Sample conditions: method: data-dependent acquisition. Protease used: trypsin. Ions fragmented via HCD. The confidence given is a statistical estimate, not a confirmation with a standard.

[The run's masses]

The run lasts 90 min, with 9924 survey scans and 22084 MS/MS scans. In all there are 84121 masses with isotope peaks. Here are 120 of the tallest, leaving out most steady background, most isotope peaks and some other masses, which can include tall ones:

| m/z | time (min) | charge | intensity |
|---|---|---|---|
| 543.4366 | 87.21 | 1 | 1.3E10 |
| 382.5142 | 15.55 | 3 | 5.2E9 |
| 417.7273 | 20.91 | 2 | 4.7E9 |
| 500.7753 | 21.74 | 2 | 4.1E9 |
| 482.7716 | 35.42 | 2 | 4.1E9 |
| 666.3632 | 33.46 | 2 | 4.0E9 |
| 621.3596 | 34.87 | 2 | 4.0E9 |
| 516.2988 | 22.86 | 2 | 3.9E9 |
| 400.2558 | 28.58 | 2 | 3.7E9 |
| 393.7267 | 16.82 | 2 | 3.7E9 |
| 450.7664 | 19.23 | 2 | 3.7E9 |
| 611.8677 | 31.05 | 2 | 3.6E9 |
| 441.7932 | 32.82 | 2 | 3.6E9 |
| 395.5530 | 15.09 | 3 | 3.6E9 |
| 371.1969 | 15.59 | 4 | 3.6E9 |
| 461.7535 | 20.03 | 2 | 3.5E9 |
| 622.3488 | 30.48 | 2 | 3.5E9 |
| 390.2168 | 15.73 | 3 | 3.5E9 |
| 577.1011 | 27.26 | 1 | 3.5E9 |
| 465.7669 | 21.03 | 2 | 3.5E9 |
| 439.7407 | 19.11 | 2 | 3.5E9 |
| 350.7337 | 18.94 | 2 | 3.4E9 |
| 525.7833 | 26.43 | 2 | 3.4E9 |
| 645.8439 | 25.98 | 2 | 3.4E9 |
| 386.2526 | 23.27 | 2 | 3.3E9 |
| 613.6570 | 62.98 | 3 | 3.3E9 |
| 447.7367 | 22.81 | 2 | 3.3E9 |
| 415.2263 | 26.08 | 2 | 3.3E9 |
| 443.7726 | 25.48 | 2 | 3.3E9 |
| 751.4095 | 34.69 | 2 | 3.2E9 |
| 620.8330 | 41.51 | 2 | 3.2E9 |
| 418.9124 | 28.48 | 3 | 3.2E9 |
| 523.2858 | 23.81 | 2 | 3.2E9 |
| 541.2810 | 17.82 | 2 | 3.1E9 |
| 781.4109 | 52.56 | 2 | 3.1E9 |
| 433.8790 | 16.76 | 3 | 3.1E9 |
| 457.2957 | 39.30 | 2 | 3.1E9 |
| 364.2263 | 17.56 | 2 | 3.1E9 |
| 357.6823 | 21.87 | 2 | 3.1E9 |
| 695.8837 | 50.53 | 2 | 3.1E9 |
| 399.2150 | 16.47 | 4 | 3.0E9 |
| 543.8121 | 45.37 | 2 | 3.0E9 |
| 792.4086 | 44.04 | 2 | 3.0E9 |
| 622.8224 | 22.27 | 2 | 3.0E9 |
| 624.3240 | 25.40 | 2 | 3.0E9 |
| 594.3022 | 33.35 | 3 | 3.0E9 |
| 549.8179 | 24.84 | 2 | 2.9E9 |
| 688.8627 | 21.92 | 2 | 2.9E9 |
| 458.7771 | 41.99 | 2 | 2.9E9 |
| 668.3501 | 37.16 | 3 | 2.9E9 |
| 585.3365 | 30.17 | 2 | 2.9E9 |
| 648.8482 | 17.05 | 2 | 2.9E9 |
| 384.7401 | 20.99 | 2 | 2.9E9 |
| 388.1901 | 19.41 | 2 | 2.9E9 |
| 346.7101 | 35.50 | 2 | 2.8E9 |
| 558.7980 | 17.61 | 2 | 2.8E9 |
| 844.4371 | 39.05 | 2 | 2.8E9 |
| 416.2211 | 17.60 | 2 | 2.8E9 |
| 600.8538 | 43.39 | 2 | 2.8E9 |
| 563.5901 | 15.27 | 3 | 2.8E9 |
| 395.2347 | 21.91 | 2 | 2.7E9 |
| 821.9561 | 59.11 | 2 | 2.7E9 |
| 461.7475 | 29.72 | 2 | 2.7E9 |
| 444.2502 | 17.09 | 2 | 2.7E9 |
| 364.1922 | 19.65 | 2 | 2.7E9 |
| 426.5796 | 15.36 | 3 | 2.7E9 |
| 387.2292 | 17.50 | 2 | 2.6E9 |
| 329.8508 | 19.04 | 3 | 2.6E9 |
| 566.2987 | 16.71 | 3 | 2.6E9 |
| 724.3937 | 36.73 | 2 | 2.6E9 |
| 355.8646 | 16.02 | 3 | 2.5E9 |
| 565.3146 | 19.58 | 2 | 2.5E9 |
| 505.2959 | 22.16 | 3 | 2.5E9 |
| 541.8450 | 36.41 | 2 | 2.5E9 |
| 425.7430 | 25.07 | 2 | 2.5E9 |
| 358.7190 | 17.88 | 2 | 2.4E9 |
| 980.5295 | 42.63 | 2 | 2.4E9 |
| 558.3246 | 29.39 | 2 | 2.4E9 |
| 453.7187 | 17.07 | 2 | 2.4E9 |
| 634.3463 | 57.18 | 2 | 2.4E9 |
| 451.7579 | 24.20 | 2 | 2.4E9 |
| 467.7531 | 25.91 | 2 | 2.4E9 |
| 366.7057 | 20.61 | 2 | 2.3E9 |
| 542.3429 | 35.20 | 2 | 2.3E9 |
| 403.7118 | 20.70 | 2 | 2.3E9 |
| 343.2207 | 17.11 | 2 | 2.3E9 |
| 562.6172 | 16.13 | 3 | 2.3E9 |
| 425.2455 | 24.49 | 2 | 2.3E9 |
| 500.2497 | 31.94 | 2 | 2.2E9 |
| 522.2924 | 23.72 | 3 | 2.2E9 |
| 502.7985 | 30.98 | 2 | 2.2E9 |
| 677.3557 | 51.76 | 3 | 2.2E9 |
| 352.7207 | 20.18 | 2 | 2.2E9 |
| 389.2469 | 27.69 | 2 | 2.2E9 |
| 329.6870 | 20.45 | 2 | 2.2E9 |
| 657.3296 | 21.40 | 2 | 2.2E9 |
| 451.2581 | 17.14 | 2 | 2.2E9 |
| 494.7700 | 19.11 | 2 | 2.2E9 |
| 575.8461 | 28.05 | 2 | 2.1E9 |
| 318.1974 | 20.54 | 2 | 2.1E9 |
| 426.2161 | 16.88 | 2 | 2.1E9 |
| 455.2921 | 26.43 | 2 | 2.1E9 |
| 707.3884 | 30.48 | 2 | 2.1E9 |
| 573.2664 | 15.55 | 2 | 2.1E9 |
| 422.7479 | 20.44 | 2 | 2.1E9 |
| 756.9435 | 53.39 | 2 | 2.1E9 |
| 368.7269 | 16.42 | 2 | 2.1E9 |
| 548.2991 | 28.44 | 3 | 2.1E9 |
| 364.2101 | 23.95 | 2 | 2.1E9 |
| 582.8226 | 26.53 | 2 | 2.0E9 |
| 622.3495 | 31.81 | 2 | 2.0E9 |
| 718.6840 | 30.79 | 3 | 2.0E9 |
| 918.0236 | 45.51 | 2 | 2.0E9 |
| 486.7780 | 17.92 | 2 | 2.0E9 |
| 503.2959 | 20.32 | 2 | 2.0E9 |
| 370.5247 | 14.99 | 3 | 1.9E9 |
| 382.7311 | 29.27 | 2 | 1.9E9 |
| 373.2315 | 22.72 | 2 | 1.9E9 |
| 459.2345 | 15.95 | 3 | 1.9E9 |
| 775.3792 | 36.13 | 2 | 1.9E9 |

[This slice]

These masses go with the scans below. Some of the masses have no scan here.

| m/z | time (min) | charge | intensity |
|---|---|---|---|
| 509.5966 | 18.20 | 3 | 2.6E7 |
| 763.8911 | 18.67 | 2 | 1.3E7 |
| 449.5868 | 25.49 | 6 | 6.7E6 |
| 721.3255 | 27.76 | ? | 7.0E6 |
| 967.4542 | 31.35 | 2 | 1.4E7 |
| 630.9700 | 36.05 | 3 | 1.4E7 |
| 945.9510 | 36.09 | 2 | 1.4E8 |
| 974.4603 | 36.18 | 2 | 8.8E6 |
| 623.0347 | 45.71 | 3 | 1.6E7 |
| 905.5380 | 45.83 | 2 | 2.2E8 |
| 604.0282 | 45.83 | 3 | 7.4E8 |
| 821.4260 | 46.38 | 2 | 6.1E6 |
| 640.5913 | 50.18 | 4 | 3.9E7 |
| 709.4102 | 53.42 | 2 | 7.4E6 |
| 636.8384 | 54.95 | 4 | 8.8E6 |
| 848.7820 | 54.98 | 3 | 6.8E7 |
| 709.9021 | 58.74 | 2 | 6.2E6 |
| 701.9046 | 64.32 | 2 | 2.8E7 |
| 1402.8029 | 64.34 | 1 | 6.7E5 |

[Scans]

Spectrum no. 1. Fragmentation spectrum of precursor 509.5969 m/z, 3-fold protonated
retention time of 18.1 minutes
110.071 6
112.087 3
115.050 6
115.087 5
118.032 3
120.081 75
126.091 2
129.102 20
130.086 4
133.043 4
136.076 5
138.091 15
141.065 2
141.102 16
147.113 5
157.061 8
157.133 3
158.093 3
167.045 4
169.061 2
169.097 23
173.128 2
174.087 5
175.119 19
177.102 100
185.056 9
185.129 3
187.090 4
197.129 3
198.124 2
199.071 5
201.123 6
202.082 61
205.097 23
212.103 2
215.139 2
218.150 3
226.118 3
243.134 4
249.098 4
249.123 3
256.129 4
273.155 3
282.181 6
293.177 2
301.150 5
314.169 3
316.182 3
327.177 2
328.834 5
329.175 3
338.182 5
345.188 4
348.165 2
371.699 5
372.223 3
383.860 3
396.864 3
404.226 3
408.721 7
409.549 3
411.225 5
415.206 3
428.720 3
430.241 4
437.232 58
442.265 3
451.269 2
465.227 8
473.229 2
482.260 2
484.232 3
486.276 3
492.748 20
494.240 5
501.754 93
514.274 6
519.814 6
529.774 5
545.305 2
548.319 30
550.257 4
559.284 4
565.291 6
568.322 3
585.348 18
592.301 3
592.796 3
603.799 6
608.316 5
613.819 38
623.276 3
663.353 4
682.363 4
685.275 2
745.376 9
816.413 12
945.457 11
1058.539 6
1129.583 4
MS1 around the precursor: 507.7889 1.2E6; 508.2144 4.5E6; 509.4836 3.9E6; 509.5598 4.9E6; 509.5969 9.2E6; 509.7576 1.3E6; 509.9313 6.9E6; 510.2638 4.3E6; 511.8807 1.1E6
Candidates, best first:
1. SNVPALEAC(+57.02)PQK(+57.02)R (70%)
Ions assigned:
b2: 202.08
y10++: 613.82
y1: 175.12
y4: 585.35
y6: 816.41
y7: 945.46
y5: 745.38
b2-NH3: 185.06
y8: 1058.54
internal-PAL: 282.18
y9++: 565.29
internal-PALE: 411.23
a2: 174.09
b3: 301.15
y8++: 529.77
y9: 1129.58
y11++: 663.35
C(cam) immonium: 133.04
R-NH3 immonium: 112.09
y1-NH3: 158.09
a3: 273.16
y10+++: 409.55
internal-ALE: 314.17
y4-NH3: 568.32
internal-PALEA: 482.26
y4++: 293.18
y7++: 473.23

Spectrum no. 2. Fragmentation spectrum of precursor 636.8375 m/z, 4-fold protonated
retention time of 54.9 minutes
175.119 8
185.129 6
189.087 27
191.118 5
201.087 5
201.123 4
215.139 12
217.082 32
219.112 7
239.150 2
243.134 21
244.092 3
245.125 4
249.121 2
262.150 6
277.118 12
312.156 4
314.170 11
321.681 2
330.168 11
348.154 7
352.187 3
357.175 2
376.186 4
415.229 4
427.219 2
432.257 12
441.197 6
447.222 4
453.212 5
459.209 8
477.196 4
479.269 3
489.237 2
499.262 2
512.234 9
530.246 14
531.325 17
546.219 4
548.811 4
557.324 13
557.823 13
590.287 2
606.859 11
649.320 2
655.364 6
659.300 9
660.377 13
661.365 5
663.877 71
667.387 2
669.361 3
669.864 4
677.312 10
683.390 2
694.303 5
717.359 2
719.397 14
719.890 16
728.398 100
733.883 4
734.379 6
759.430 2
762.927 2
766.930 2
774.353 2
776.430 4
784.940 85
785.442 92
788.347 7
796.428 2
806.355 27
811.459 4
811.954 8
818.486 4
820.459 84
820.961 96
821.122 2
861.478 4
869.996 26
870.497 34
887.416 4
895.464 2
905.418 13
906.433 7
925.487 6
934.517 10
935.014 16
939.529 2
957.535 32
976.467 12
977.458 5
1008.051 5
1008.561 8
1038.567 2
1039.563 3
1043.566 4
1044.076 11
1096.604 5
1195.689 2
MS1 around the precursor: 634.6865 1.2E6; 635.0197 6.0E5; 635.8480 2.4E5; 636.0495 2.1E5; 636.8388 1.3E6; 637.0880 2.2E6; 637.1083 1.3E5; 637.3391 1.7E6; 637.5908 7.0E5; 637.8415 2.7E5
Candidates, best first:
1. SELEAFEVALENVRPTVEVK(+42.01)SR (90%)
Ions assigned:
y12++: 728.40
y14++ 13C: 820.96
y13++ 13C: 785.44
y13++: 784.94
y14++: 820.46
y11++: 663.88
y15++ 13C: 870.50
y8: 957.54
b2: 217.08
b7: 806.36
a2: 189.09
y15++: 870.00
internal-EL: 243.13
y4: 531.33
y16++ 13C: 935.01
y12-NH3++: 719.89
b5: 530.25
y12-H2O++: 719.40
y9++ 13C: 557.82
b8: 905.42
y9++: 557.32
internal-EL-CO: 215.14
internal-FE: 277.12
y3: 432.26
b9: 976.47
y10++: 606.86
internal-LEA: 314.17
b3: 330.17
b6: 677.31
y16++: 934.52
b5-H2O: 512.23
b6-H2O: 659.30
y1: 175.12
b4: 459.21
y14-NH3++: 811.95
internal-EAF: 348.15
internal-AF: 219.11
b7-H2O: 788.35
internal-AL: 185.13
y11-NH3++: 655.36
b4-H2O: 441.20
y2: 262.15
y17++: 1008.05
internal-AF-CO: 191.12
y9-NH3: 1096.60
internal-EA: 201.09
y9-NH3++: 548.81
y15-NH3++: 861.48
y14-H2O++: 811.46
y18++: 1043.57
b8-H2O: 887.42
internal-TV: 201.12
internal-FEV: 376.19
internal-AFEV: 447.22
y13-NH3++: 776.43
internal-EAFE: 477.20
y2-NH3: 245.13
b3-H2O: 312.16
y3-NH3: 415.23
internal-EN: 244.09
y8++: 479.27
internal-LEN: 357.18
y8-H2O: 939.53
y5-H2O++: 321.68
a6: 649.32
y6: 759.43
internal-FE-CO: 249.12
internal-PTVE: 427.22
y10-NH3: 1195.69
internal-ENVR: 499.26

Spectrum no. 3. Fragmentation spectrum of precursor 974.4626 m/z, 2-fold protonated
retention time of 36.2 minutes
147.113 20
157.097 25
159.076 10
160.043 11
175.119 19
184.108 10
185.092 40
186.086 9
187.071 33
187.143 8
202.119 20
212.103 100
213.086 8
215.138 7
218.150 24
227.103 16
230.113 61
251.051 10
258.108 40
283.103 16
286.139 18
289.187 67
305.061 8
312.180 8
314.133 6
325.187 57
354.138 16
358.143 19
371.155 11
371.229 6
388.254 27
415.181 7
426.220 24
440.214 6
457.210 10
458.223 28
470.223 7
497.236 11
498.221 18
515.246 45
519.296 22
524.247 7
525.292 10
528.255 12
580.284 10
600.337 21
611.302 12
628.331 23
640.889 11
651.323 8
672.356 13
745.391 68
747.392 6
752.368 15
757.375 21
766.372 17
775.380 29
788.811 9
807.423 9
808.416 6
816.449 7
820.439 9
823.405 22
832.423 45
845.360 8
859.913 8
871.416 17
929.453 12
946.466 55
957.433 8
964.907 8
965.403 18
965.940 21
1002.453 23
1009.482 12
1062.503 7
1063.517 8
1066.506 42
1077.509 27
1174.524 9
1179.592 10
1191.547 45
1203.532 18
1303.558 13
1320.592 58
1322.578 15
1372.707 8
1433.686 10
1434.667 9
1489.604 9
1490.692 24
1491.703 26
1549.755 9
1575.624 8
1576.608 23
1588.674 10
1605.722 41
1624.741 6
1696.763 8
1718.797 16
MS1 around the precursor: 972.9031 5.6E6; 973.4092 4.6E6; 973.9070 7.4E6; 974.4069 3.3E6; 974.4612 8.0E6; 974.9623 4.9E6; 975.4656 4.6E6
Candidates, best first:
1. (+57.02)-ATIDGLENMNSPEMVAAK (35%)
Ions assigned:
b2-H2O: 212.10
y7: 745.39
y3: 289.19
b2: 230.11
y12: 1320.59
b3-H2O: 325.19
y9: 946.47
b5: 515.25
y8: 832.42
y11: 1191.55
y15: 1605.72
internal-SP: 185.09
b4: 458.22
y4: 388.25
y10: 1077.51
y14 13C: 1491.70
internal-SP-CO: 157.10
y2: 218.15
y14: 1490.69
b9: 1002.45
b6: 628.33
y5: 519.30
precursor-NH3++: 965.94
b7: 757.38
a6: 600.34
y1: 147.11
a2: 202.12
internal-PEM: 358.14
internal-IDG: 286.14
b11: 1203.53
b8: 871.42
internal-PE: 227.10
y16: 1718.80
y12-NH3: 1303.56
b5-H2O: 497.24
y13: 1433.69
internal-PEMV: 457.21
y11-NH3: 1174.52
internal-TI-CO: 187.14
y16++: 859.91
internal-TI: 215.14
internal-DGLE: 415.18
y4-NH3: 371.23
b4-H2O: 440.21
internal-SPE: 314.13

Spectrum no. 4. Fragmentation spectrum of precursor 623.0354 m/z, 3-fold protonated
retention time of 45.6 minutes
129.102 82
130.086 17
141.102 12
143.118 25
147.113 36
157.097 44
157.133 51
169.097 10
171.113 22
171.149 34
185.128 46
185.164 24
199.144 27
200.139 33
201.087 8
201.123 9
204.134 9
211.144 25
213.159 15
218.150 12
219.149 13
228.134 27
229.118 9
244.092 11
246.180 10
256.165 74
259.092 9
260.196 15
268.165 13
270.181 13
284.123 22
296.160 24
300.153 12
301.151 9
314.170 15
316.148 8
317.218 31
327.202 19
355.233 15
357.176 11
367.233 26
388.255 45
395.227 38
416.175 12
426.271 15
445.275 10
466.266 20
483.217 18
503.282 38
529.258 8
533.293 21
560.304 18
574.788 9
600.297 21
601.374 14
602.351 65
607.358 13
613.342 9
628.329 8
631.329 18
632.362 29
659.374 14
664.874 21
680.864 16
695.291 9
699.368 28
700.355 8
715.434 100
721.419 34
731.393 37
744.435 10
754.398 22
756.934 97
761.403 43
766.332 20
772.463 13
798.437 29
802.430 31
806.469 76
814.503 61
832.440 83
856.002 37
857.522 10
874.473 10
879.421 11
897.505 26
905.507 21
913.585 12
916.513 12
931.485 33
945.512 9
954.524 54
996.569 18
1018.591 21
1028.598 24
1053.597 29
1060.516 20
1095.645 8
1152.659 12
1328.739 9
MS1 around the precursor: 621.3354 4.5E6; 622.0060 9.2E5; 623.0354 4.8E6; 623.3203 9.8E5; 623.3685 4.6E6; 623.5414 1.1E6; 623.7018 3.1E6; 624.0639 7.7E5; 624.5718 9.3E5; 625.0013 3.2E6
Candidates, best first:
1. GVVVAIDK(+57.02)DVVLVDAGLK (80%)
2. GVVVAID(+57.02)KDVVLVDAGLK (5%)
Too few site-determining ions to place the modification firmly.
Ions assigned for the first candidate:
y7: 715.43
y14++: 756.93
a2: 129.10
y15++: 806.47
b3: 256.17
y6: 602.35
y8: 814.50
b9: 954.52
internal-AI-CO: 157.13
internal-AI: 185.13
y4: 388.26
b2: 157.10
y5: 503.28
y16++: 856.00
y1: 147.11
internal-VV-CO: 171.15
y13++: 721.42
y3: 317.22
b10: 1053.60
internal-VV: 199.14
internal-VA-CO: 143.12
y10: 1028.60
internal-VL-CO: 185.16
internal-VA: 171.11
y12++: 664.87
y1-NH3: 130.09
b4: 355.23
internal-DVV: 314.17
y2: 260.20
b5: 426.27
internal-VL: 213.16
y11++: 607.36
internal-VVA: 270.18
internal-AID: 300.15
b11: 1152.66
internal-DK(+57.02)D: 416.18
internal-DAGL: 357.18
internal-DAG: 244.09
internal-DK(+57.02): 301.15
internal-ID-CO: 201.12
y12: 1328.74
internal-ID: 229.12
internal-IDK(+57.02)D: 529.26

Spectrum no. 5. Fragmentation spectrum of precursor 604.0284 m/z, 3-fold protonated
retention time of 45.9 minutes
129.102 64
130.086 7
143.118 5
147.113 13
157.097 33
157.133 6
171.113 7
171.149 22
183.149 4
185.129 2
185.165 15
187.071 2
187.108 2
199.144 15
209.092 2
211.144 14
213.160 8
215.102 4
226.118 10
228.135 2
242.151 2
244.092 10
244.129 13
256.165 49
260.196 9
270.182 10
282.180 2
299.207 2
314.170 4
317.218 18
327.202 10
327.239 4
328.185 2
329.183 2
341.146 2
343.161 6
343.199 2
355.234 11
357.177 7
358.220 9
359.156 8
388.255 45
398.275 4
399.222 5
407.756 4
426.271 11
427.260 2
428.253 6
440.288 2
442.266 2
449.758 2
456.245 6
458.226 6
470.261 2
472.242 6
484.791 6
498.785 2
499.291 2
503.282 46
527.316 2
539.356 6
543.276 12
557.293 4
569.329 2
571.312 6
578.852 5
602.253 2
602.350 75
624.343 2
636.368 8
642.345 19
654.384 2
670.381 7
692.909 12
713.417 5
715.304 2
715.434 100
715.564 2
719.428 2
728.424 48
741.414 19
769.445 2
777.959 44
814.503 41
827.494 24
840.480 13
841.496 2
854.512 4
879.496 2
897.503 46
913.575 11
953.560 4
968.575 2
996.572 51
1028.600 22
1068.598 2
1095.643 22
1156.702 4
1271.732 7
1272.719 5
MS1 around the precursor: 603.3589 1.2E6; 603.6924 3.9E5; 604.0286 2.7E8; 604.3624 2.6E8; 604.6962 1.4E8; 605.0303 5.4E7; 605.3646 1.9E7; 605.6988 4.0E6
Candidates, best first:
1. GVVVAIDKDVVLVDAGLK (99%)
Ions assigned:
y7: 715.43
y6: 602.35
a2: 129.10
b10: 996.57
b3: 256.17
y14++: 728.42
y5: 503.28
b9: 897.50
y4: 388.26
y15++: 777.96
y8: 814.50
b2: 157.10
y16++: 827.49
y10: 1028.60
internal-VV-CO: 171.15
b11: 1095.64
y3: 317.22
internal-VL-CO: 185.17
internal-VV: 199.14
y1: 147.11
internal-DK: 244.13
y13++: 692.91
b5: 426.27
b4: 355.23
y9: 913.58
internal-DAG: 244.09
internal-VVA: 270.18
y2: 260.20
y7++: 358.22
internal-VL: 213.16
y12++: 636.37
internal-DKD: 359.16
internal-VA: 171.11
internal-DAGL: 357.18
y12: 1271.73
y1-NH3: 130.09
internal-VDAG: 343.16
internal-IDKD: 472.24
b6: 539.36
internal-AI-CO: 157.13
internal-AIDK: 428.25
internal-DKDV: 458.23
internal-VAID: 399.22
internal-VA-CO: 143.12
y11++: 578.85
a5: 398.28
a4: 327.24
internal-DV: 215.10
y11: 1156.70
y8++: 407.76
internal-DVV: 314.17
internal-KDVV: 442.27
a10: 968.58
b10++ 13C: 499.29
y3-H2O: 299.21
internal-LVD: 328.19
internal-AI: 185.13
b10++: 498.79
internal-DA: 187.07
internal-AGL: 242.15
b9-H2O: 879.50
y15-NH3++: 769.45
b7: 654.38
internal-DV-CO: 187.11
internal-KDV: 343.20

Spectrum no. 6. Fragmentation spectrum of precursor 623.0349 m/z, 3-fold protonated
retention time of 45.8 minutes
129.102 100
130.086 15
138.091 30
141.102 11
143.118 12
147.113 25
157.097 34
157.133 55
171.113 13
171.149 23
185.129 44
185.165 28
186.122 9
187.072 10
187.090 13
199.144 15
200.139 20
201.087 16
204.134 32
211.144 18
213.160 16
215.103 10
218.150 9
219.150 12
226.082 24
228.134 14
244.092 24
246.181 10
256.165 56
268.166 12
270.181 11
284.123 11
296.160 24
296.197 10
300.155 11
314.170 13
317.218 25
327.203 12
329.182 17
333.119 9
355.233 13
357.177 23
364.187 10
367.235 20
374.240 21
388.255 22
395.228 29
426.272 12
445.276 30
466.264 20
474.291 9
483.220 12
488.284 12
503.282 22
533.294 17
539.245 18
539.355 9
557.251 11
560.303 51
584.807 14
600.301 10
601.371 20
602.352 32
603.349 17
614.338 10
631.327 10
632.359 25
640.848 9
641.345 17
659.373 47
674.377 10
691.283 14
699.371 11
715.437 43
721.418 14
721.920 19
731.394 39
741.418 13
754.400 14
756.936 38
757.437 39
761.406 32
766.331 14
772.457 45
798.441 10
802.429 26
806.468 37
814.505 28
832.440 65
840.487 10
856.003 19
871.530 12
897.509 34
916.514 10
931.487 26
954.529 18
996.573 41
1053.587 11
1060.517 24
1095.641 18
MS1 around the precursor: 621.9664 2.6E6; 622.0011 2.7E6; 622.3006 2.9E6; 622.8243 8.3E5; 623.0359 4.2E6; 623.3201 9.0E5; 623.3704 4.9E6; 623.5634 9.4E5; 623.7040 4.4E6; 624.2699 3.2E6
Candidates, best first: unidentified

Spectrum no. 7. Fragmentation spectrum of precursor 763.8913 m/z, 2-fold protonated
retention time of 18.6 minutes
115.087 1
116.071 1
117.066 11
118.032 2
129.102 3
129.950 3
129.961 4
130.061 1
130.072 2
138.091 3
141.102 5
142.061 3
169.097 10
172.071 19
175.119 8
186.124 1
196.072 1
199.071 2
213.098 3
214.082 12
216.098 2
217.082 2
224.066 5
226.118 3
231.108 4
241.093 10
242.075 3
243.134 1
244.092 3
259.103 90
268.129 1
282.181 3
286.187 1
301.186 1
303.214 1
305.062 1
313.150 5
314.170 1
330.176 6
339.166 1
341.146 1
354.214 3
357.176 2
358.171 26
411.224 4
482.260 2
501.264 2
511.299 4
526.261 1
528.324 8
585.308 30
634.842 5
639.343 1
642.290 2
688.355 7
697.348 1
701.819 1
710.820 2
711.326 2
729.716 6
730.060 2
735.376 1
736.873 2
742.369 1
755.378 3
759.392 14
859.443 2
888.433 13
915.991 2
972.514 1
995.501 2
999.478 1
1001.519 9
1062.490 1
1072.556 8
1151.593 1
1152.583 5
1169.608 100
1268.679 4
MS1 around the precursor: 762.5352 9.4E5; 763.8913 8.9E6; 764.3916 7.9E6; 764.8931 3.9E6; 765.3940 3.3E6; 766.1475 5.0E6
Candidates, best first:
1. (+57.02)-SNVPALEAC(+57.02)PQKR (70%)
Ions assigned:
y10: 1169.61
b2: 259.10
y10++: 585.31
b3: 358.17
y6: 759.39
y7: 888.43
a1: 117.07
b2-H2O: 241.09
internal-PA: 169.10
y8: 1001.52
y1: 175.12
y4: 528.32
y9: 1072.56
y5: 688.36
a3: 330.18
y11++: 634.84
y10-NH3: 1152.58
internal-PA-CO: 141.10
internal-PALE: 411.22
a2: 231.11
y11: 1268.68
y4-NH3: 511.30
internal-PAL: 282.18
b2-NH3: 242.08
internal-PQK: 354.21
internal-PQ: 226.12
precursor-NH3++: 755.38
y8++: 501.26
internal-PALEA: 482.26
internal-PALEAC(+57.02): 642.29
y2: 303.21
y6-NH3: 742.37
y10-H2O: 1151.59
y2-NH3: 286.19
b3-NH3: 341.15
b5: 526.26
internal-ALE: 314.17
internal-LE: 243.13
b6: 639.34

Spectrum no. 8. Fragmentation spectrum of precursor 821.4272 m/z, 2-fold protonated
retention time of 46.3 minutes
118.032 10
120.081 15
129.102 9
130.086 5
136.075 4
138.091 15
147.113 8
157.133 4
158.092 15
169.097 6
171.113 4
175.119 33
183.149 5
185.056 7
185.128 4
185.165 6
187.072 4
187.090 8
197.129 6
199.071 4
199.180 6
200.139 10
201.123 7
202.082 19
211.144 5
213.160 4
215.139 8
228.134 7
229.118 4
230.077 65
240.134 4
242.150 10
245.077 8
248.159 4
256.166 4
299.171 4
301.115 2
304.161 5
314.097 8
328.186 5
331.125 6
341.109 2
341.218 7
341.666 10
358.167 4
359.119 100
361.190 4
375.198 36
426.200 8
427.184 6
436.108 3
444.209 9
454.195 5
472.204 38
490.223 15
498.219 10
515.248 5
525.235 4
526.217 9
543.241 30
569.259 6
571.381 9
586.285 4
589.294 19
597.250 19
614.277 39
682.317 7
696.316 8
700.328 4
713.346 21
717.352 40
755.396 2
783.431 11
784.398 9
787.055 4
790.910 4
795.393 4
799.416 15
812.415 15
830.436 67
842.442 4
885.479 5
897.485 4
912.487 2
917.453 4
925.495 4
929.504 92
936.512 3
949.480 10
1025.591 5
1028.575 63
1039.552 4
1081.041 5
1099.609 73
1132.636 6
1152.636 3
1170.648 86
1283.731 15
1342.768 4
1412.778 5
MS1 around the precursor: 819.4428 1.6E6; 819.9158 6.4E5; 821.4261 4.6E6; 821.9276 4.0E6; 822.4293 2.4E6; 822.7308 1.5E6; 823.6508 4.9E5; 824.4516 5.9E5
Candidates, best first:
1. GD(+57.02)EIAAVVLQVDAER (45%)
2. (+57.02)-GDEIAAVVLQVDAER (20%)
Too few site-determining ions to place the modification firmly.
Ions assigned for the first candidate:
b3: 359.12
y8: 929.50
y11: 1170.65
y10: 1099.61
y7: 830.44
b2: 230.08
y9: 1028.58
y6: 717.35
b6: 614.28
b4: 472.20
y3: 375.20
y1: 175.12
b5: 543.24
b7: 713.35
y5: 589.29
a2: 202.08
y1-NH3: 158.09
y4: 490.22
y12: 1283.73
b8: 812.42
internal-LQ: 242.15
internal-QV-CO: 200.14
a4: 444.21
y14-NH3++: 784.40
internal-VLQ: 341.22
internal-QV: 228.13
internal-VL-CO: 185.17
a3: 331.13
a5: 515.25
y13: 1412.78
y2: 304.16
b4-H2O: 454.20
y6-NH3: 700.33
internal-AV: 171.11
b5-H2O: 525.24
internal-VL: 213.16
internal-IA: 185.13
a6: 586.29
b9: 925.50
internal-IA-CO: 157.13
internal-IAA: 256.17
internal-DA: 187.07
b3-H2O: 341.11
y8-NH3: 912.49

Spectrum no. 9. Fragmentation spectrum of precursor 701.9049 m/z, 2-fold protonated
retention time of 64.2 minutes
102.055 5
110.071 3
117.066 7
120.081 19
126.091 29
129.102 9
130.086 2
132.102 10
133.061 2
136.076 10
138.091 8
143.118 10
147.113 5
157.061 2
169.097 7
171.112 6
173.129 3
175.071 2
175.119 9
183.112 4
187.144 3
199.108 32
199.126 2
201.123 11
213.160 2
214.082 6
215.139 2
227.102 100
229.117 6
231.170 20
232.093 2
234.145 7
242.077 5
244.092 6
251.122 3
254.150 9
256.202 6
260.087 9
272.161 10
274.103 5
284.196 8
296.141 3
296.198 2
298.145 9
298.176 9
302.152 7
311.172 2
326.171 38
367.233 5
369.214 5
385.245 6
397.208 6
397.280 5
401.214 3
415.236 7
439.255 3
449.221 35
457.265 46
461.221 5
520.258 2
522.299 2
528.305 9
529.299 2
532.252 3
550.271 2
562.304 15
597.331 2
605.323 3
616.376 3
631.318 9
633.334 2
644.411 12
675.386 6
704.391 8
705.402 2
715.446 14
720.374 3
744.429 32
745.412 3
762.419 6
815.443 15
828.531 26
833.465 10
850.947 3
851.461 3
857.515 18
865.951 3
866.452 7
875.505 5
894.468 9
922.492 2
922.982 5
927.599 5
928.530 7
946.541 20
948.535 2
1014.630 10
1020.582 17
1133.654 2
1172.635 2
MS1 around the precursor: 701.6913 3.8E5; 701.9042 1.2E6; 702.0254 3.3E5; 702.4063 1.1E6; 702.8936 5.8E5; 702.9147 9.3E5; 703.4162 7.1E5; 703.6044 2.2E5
Candidates, best first:
1. FMK(+42.01)IISLAPEVL (85%)
2. (+42.01)-FMKIISLAPEVL (5%)
Too few site-determining ions to place the modification firmly.
Ions assigned for the first candidate:
y4: 457.27
internal-PEV: 326.17
b3: 449.22
K(ac)-NH3 immonium: 126.09
y2: 231.17
b8: 946.54
F immonium: 120.08
b4: 562.30
internal-SLA: 272.16
K(ac) immonium: 143.12
y1: 132.10
internal-SLA-H2O: 254.15
y5: 528.31
b8-H2O: 928.53
internal-MK(+42.01)I: 415.24
b6: 762.42
internal-ISLA: 385.25
internal-APEV: 397.21
b5: 675.39
internal-K(+42.01)II: 397.28
E immonium: 102.06
b7: 875.51
internal-SLAP: 369.21
a2: 251.12
y4-H2O: 439.26
b9++: 522.30
b10: 1172.64
y2-H2O: 213.16

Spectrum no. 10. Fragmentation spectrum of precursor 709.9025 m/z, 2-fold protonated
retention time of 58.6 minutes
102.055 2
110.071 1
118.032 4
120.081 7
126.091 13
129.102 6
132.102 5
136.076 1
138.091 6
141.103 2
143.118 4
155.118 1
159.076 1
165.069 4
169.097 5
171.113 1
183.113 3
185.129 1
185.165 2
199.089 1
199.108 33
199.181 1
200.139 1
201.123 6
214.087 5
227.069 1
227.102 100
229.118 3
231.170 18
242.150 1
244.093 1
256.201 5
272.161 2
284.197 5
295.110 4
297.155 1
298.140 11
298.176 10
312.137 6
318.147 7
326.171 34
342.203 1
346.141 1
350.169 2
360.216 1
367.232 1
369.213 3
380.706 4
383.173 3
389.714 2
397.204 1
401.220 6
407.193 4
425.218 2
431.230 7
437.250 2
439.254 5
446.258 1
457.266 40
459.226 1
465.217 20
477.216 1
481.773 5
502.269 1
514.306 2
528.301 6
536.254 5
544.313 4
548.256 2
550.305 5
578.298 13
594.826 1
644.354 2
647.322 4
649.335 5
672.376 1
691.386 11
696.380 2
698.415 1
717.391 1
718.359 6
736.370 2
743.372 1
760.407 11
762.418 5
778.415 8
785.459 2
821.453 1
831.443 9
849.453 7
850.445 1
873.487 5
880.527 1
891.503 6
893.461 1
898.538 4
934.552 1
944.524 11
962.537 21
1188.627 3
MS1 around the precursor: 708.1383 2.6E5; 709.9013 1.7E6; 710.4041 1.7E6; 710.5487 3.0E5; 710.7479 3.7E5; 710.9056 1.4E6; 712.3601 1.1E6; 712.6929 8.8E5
Relative to scan 9, this peptide measures about 16.00 Da heavier. Shared peaks include that scan's y1, y2, y4 and y5. Moved by the same mass: scan 9's b3 to 465.22, b4 to 578.30, b5 to 691.39, b6 to 778.42, b7 to 891.50.
Candidates, best first:
1. FM(+15.99)K(+42.01)IISLAPEVL (90%)
Ions assigned:
y4: 457.27
internal-PEV: 326.17
b8: 962.54
b3: 465.22
y2: 231.17
b4: 578.30
K(ac)-NH3 immonium: 126.09
b5: 691.39
b8-H2O: 944.52
b6-H2O: 760.41
internal-APE: 298.14
b6: 778.42
internal-M(+15.99)K(+42.01)I: 431.23
F immonium: 120.08
y5: 528.30
b3-CH4SO: 401.22
b7: 891.50
y1: 132.10
b7-H2O: 873.49
b8++: 481.77
a4: 550.31
y4-H2O: 439.25
b6-H2O++: 380.71
b8-CH4SO: 898.54
b2: 295.11
internal-M(+15.99)K(+42.01)II: 544.31
K(ac) immonium: 143.12
b10: 1188.63
internal-SLAP: 369.21
b7-H2O++: 437.25
b4-CH4SO: 514.31
b6++: 389.71
b11++: 644.35
E immonium: 102.06
internal-SLA: 272.16
b10++: 594.83
b7++: 446.26
y3-H2O: 342.20
y3: 360.22

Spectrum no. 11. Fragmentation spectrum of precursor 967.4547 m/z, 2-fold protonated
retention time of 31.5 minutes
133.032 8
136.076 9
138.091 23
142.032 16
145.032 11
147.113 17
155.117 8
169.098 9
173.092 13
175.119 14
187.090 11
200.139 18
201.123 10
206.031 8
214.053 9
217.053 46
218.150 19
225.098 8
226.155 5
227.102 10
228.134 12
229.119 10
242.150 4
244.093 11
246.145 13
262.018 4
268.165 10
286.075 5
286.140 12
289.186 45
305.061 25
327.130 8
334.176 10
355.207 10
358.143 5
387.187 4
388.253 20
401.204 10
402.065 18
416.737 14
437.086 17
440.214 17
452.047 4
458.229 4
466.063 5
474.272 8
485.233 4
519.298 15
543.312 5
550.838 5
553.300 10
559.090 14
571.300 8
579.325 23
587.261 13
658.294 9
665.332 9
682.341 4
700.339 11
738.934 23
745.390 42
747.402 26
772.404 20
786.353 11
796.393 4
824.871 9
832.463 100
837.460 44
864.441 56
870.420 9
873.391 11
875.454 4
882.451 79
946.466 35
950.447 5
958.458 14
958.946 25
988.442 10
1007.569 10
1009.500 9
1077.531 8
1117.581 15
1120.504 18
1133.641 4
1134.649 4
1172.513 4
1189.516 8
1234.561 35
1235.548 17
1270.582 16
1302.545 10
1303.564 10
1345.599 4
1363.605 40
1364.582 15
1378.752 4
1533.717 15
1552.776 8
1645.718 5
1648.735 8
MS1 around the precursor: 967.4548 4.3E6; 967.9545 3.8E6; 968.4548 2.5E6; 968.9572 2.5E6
Candidates, best first: unknown

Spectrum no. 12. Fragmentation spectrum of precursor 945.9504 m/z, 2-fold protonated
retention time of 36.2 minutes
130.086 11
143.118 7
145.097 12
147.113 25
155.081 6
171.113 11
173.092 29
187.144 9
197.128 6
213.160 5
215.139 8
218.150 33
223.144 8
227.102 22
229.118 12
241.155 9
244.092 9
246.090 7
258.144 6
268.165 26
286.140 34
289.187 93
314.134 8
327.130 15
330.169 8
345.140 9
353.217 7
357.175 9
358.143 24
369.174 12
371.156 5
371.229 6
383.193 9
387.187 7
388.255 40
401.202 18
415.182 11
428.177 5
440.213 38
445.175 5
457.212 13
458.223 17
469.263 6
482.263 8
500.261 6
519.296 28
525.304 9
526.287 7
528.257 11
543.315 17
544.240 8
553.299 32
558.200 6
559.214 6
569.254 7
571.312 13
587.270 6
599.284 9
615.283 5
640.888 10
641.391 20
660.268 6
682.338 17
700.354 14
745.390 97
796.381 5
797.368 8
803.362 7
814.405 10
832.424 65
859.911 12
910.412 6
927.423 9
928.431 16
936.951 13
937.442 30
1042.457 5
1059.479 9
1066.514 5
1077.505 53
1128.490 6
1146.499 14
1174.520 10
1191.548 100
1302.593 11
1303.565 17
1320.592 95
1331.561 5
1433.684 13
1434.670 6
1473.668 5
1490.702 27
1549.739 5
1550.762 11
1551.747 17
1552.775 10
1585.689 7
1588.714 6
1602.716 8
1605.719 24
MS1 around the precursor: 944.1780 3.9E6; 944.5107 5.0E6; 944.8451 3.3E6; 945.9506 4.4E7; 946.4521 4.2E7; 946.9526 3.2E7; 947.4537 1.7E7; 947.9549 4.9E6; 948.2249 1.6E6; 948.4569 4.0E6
Candidates, best first:
1. ATIDGLENMNSPEMVAAK (99%)
Ions assigned:
y11: 1191.55
y7: 745.39
y12: 1320.59
y3: 289.19
y8: 832.42
y10: 1077.51
y4: 388.26
b5-H2O: 440.21
internal-IDG: 286.14
y2: 218.15
b6-H2O: 553.30
precursor-NH3++: 937.44
b2: 173.09
y5: 519.30
y14: 1490.70
b3-H2O: 268.17
y1: 147.11
internal-PEM: 358.14
y15: 1605.72
internal-PE: 227.10
b4: 401.20
a6: 543.32
y12-NH3: 1303.57
b5: 458.22
b7-H2O: 682.34
b7: 700.35
b11: 1146.50
internal-PEMV: 457.21
b6: 571.31
precursor-H2O++: 936.95
y13: 1433.68
a2: 145.10
y16++: 859.91
internal-ID: 229.12
internal-DGLE: 415.18
y12-H2O: 1302.59
y1-NH3: 130.09
internal-GL: 171.11
y11-NH3: 1174.52
internal-EN: 244.09
internal-TI-CO: 187.14
b10: 1059.48
b9-H2O: 927.42
b4-H2O: 383.19
internal-PEMVAA: 599.28
internal-LEN: 357.18
internal-TID: 330.17
b8-NH3: 797.37
internal-SPE: 314.13
internal-TI: 215.14
b15: 1602.72
internal-NM: 246.09
y15++: 803.36
internal-TIDG: 387.19
b15-NH3: 1585.69
internal-GL-CO: 143.12
b2-H2O: 155.08
y15-NH3: 1588.71
b11-H2O: 1128.49
y11-H2O++: 587.27
internal-TI-H2O: 197.13
y4-NH3: 371.23
internal-NSPE: 428.18
internal-SPEM: 445.18
b10-NH3: 1042.46
y14-NH3: 1473.67
b8-H2O: 796.38

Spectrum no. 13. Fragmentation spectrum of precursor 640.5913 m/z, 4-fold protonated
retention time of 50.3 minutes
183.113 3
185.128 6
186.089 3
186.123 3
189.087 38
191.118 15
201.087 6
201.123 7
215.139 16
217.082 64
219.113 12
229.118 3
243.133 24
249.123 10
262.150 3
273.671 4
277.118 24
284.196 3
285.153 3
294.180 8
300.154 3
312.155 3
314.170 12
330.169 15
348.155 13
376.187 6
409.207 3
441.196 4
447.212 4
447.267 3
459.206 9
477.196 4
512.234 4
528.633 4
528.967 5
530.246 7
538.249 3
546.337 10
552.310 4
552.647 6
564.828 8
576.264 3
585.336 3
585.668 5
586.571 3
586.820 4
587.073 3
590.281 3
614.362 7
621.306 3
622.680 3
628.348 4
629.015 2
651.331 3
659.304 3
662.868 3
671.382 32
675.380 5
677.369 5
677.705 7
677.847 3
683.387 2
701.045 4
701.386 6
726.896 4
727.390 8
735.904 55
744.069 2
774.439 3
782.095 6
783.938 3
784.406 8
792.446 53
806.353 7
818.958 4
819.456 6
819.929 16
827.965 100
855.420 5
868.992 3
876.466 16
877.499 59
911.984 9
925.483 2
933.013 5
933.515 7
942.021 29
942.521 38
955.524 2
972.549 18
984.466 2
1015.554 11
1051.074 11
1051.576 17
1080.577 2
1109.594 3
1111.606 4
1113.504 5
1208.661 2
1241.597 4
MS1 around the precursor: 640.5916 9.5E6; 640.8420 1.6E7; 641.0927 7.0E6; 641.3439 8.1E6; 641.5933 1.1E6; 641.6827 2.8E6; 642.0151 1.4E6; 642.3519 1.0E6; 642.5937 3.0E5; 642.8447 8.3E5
Compared with scan 2, the neutral mass is about 15.02 Da heavier. Shared peaks include that scan's b2, b3, b4, b5, b7 and y2. Shifted by that mass, divided by the ion's charge: that scan's y3 to 447.27, y4 to 546.34, y6 to 774.44, y8 to 972.55, y9++ to 564.83.
Candidates, best first:
1. SELEAFEVALENVRPTVEVK(+57.02)SR (90%)
Ions assigned:
y14++: 827.97
b2: 217.08
y15++: 877.50
y12++: 735.90
y13++: 792.45
a2: 189.09
y16++ 13C: 942.52
y11++: 671.38
y16++: 942.02
internal-EL: 243.13
internal-FE: 277.12
y8: 972.55
y18++ 13C: 1051.58
internal-EL-CO: 215.14
internal-AF-CO: 191.12
b3: 330.17
internal-EAF: 348.16
internal-AF: 219.11
internal-LEA: 314.17
y18++: 1051.07
y17++: 1015.55
internal-FE-CO: 249.12
y4: 546.34
b4: 459.21
y9++: 564.83
y12-NH3++: 727.39
y16-NH3++: 933.52
internal-TV: 201.12
b5: 530.25
y17+++ 13C: 677.71
b7: 806.35
y10++: 614.36
internal-AL: 185.13
y14-NH3++: 819.46
internal-FEV: 376.19
internal-EA: 201.09
y14+++ 13C: 552.65
y18+++ 13C: 701.39
y16-H2O++: 933.01
y13+++ 13C: 528.97
y5: 675.38
y17+++: 677.37
y15+++ 13C: 585.67
y20++++ 13C: 586.82
b5-H2O: 512.23
y14+++: 552.31
y16+++: 628.35
y4++: 273.67
y12-H2O++: 726.90
internal-EAFE: 477.20
y18+++: 701.05
y13+++: 528.63
b4-H2O: 441.20
y14-H2O++: 818.96
internal-EV: 229.12
y3: 447.27
y15-NH3++: 868.99
y15+++: 585.34
y11-NH3++: 662.87
y6: 774.44
internal-VAL: 284.20
internal-EVA: 300.15
y13-NH3++: 783.94
y20++++ 13C2: 587.07
b3-H2O: 312.16
b6-H2O: 659.30
internal-TV-H2O: 183.11
y2: 262.15
y20++++: 586.57
y8-NH3: 955.52
y19+++: 744.07

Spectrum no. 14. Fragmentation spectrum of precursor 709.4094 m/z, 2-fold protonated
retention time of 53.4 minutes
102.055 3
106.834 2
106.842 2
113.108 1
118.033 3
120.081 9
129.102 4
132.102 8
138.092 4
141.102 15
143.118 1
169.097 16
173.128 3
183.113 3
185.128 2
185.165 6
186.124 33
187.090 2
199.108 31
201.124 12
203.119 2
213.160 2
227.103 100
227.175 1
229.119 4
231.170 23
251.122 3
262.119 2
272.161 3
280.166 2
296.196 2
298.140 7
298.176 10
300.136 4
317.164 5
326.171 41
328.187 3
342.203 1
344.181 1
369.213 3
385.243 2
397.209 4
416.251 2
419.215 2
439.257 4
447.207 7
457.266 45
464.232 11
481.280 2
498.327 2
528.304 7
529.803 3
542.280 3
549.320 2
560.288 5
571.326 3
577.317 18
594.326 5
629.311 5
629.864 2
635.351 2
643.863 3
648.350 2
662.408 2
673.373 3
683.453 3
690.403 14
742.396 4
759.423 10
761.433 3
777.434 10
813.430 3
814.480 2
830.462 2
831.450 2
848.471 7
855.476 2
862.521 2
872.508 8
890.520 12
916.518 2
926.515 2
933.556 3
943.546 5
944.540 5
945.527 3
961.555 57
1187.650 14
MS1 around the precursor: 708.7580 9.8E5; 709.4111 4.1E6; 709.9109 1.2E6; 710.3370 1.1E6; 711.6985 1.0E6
Candidates, best first:
1. (+57.02)-FMKIISLAPEVL (40%)
2. FMK(+57.02)IISLAPEVL (25%)
Too few site-determining ions to place the modification firmly.
Ions assigned for the first candidate:
internal-PE: 227.10
b8: 961.56
y4: 457.27
internal-PEV: 326.17
internal-PE-CO: 199.11
y2: 231.17
b4: 577.32
internal-AP: 169.10
internal-AP-CO: 141.10
b10: 1187.65
b5: 690.40
b7: 890.52
internal-IS: 201.12
b3: 464.23
b6-H2O: 759.42
b6: 777.43
F immonium: 120.08
b7-H2O: 872.51
y1: 132.10
internal-APE: 298.14
y5: 528.30
b3-NH3: 447.21
b10++: 594.33
b8-H2O: 943.55
b4-NH3: 560.29
internal-EV: 229.12
y4-H2O: 439.26
internal-APEV: 397.21
b9++: 529.80
internal-SLAP: 369.21
internal-IS-H2O: 183.11
b5-NH3: 673.37
b11++: 643.86
a8: 933.56
internal-SLA: 272.16
internal-IS-CO: 173.13
E immonium: 102.06
b8++: 481.28
internal-ISLA: 385.24
a5: 662.41
b11-NH3++: 635.35
y2-H2O: 213.16
a7: 862.52
internal-LA: 185.13
a4: 549.32
internal-II: 227.18
y3-H2O: 342.20

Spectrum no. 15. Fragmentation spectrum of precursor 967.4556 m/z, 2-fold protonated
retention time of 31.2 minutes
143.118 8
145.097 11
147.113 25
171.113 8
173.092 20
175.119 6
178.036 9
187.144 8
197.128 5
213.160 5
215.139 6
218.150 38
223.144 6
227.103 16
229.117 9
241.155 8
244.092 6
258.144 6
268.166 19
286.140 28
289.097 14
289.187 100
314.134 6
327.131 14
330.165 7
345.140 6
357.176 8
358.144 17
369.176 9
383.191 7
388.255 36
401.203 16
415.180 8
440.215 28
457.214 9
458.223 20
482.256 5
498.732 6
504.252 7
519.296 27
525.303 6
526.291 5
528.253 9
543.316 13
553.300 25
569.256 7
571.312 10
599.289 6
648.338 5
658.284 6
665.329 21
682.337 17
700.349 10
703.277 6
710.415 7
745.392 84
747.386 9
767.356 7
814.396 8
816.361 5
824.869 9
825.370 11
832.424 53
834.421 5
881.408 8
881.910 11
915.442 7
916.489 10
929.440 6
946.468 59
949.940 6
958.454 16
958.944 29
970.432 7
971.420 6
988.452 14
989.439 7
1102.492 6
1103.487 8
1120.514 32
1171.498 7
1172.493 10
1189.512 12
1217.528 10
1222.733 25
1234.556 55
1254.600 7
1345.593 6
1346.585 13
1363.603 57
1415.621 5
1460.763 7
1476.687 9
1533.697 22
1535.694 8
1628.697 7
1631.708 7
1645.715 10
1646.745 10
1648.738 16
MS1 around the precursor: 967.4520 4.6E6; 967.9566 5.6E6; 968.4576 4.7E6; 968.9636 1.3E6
Candidates, best first: no confident match

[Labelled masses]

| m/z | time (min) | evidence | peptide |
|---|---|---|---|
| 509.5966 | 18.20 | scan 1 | SNVPALEAC(+57.02)PQK(+57.02)R (uncertain) |
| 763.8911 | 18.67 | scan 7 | (+57.02)-SNVPALEAC(+57.02)PQKR (uncertain) |
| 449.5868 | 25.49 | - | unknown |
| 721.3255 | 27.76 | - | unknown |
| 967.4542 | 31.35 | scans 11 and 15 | unknown |
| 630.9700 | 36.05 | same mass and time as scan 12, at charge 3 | ATIDGLENMNSPEMVAAK |
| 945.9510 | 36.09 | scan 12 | ATIDGLENMNSPEMVAAK |
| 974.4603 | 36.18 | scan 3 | (+57.02)-ATIDGLENMNSPEMVAAK (only a guess) |
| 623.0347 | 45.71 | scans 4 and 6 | GVVVAIDK(+57.02)DVVLVDAGLK (site uncertain) |
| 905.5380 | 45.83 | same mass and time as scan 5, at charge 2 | GVVVAIDKDVVLVDAGLK |
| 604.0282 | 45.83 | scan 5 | GVVVAIDKDVVLVDAGLK |
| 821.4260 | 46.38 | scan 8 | GD(+57.02)EIAAVVLQVDAER (only a guess) |
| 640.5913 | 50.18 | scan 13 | SELEAFEVALENVRPTVEVK(+57.02)SR |
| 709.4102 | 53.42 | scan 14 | (+57.02)-FMKIISLAPEVL (only a guess) |
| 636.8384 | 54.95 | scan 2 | SELEAFEVALENVRPTVEVK(+42.01)SR |
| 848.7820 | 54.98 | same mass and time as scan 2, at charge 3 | SELEAFEVALENVRPTVEVK(+42.01)SR |
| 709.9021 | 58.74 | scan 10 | FM(+15.99)K(+42.01)IISLAPEVL |
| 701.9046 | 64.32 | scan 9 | FMK(+42.01)IISLAPEVL (site uncertain) |
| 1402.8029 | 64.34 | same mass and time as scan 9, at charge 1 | FMK(+42.01)IISLAPEVL (site uncertain) |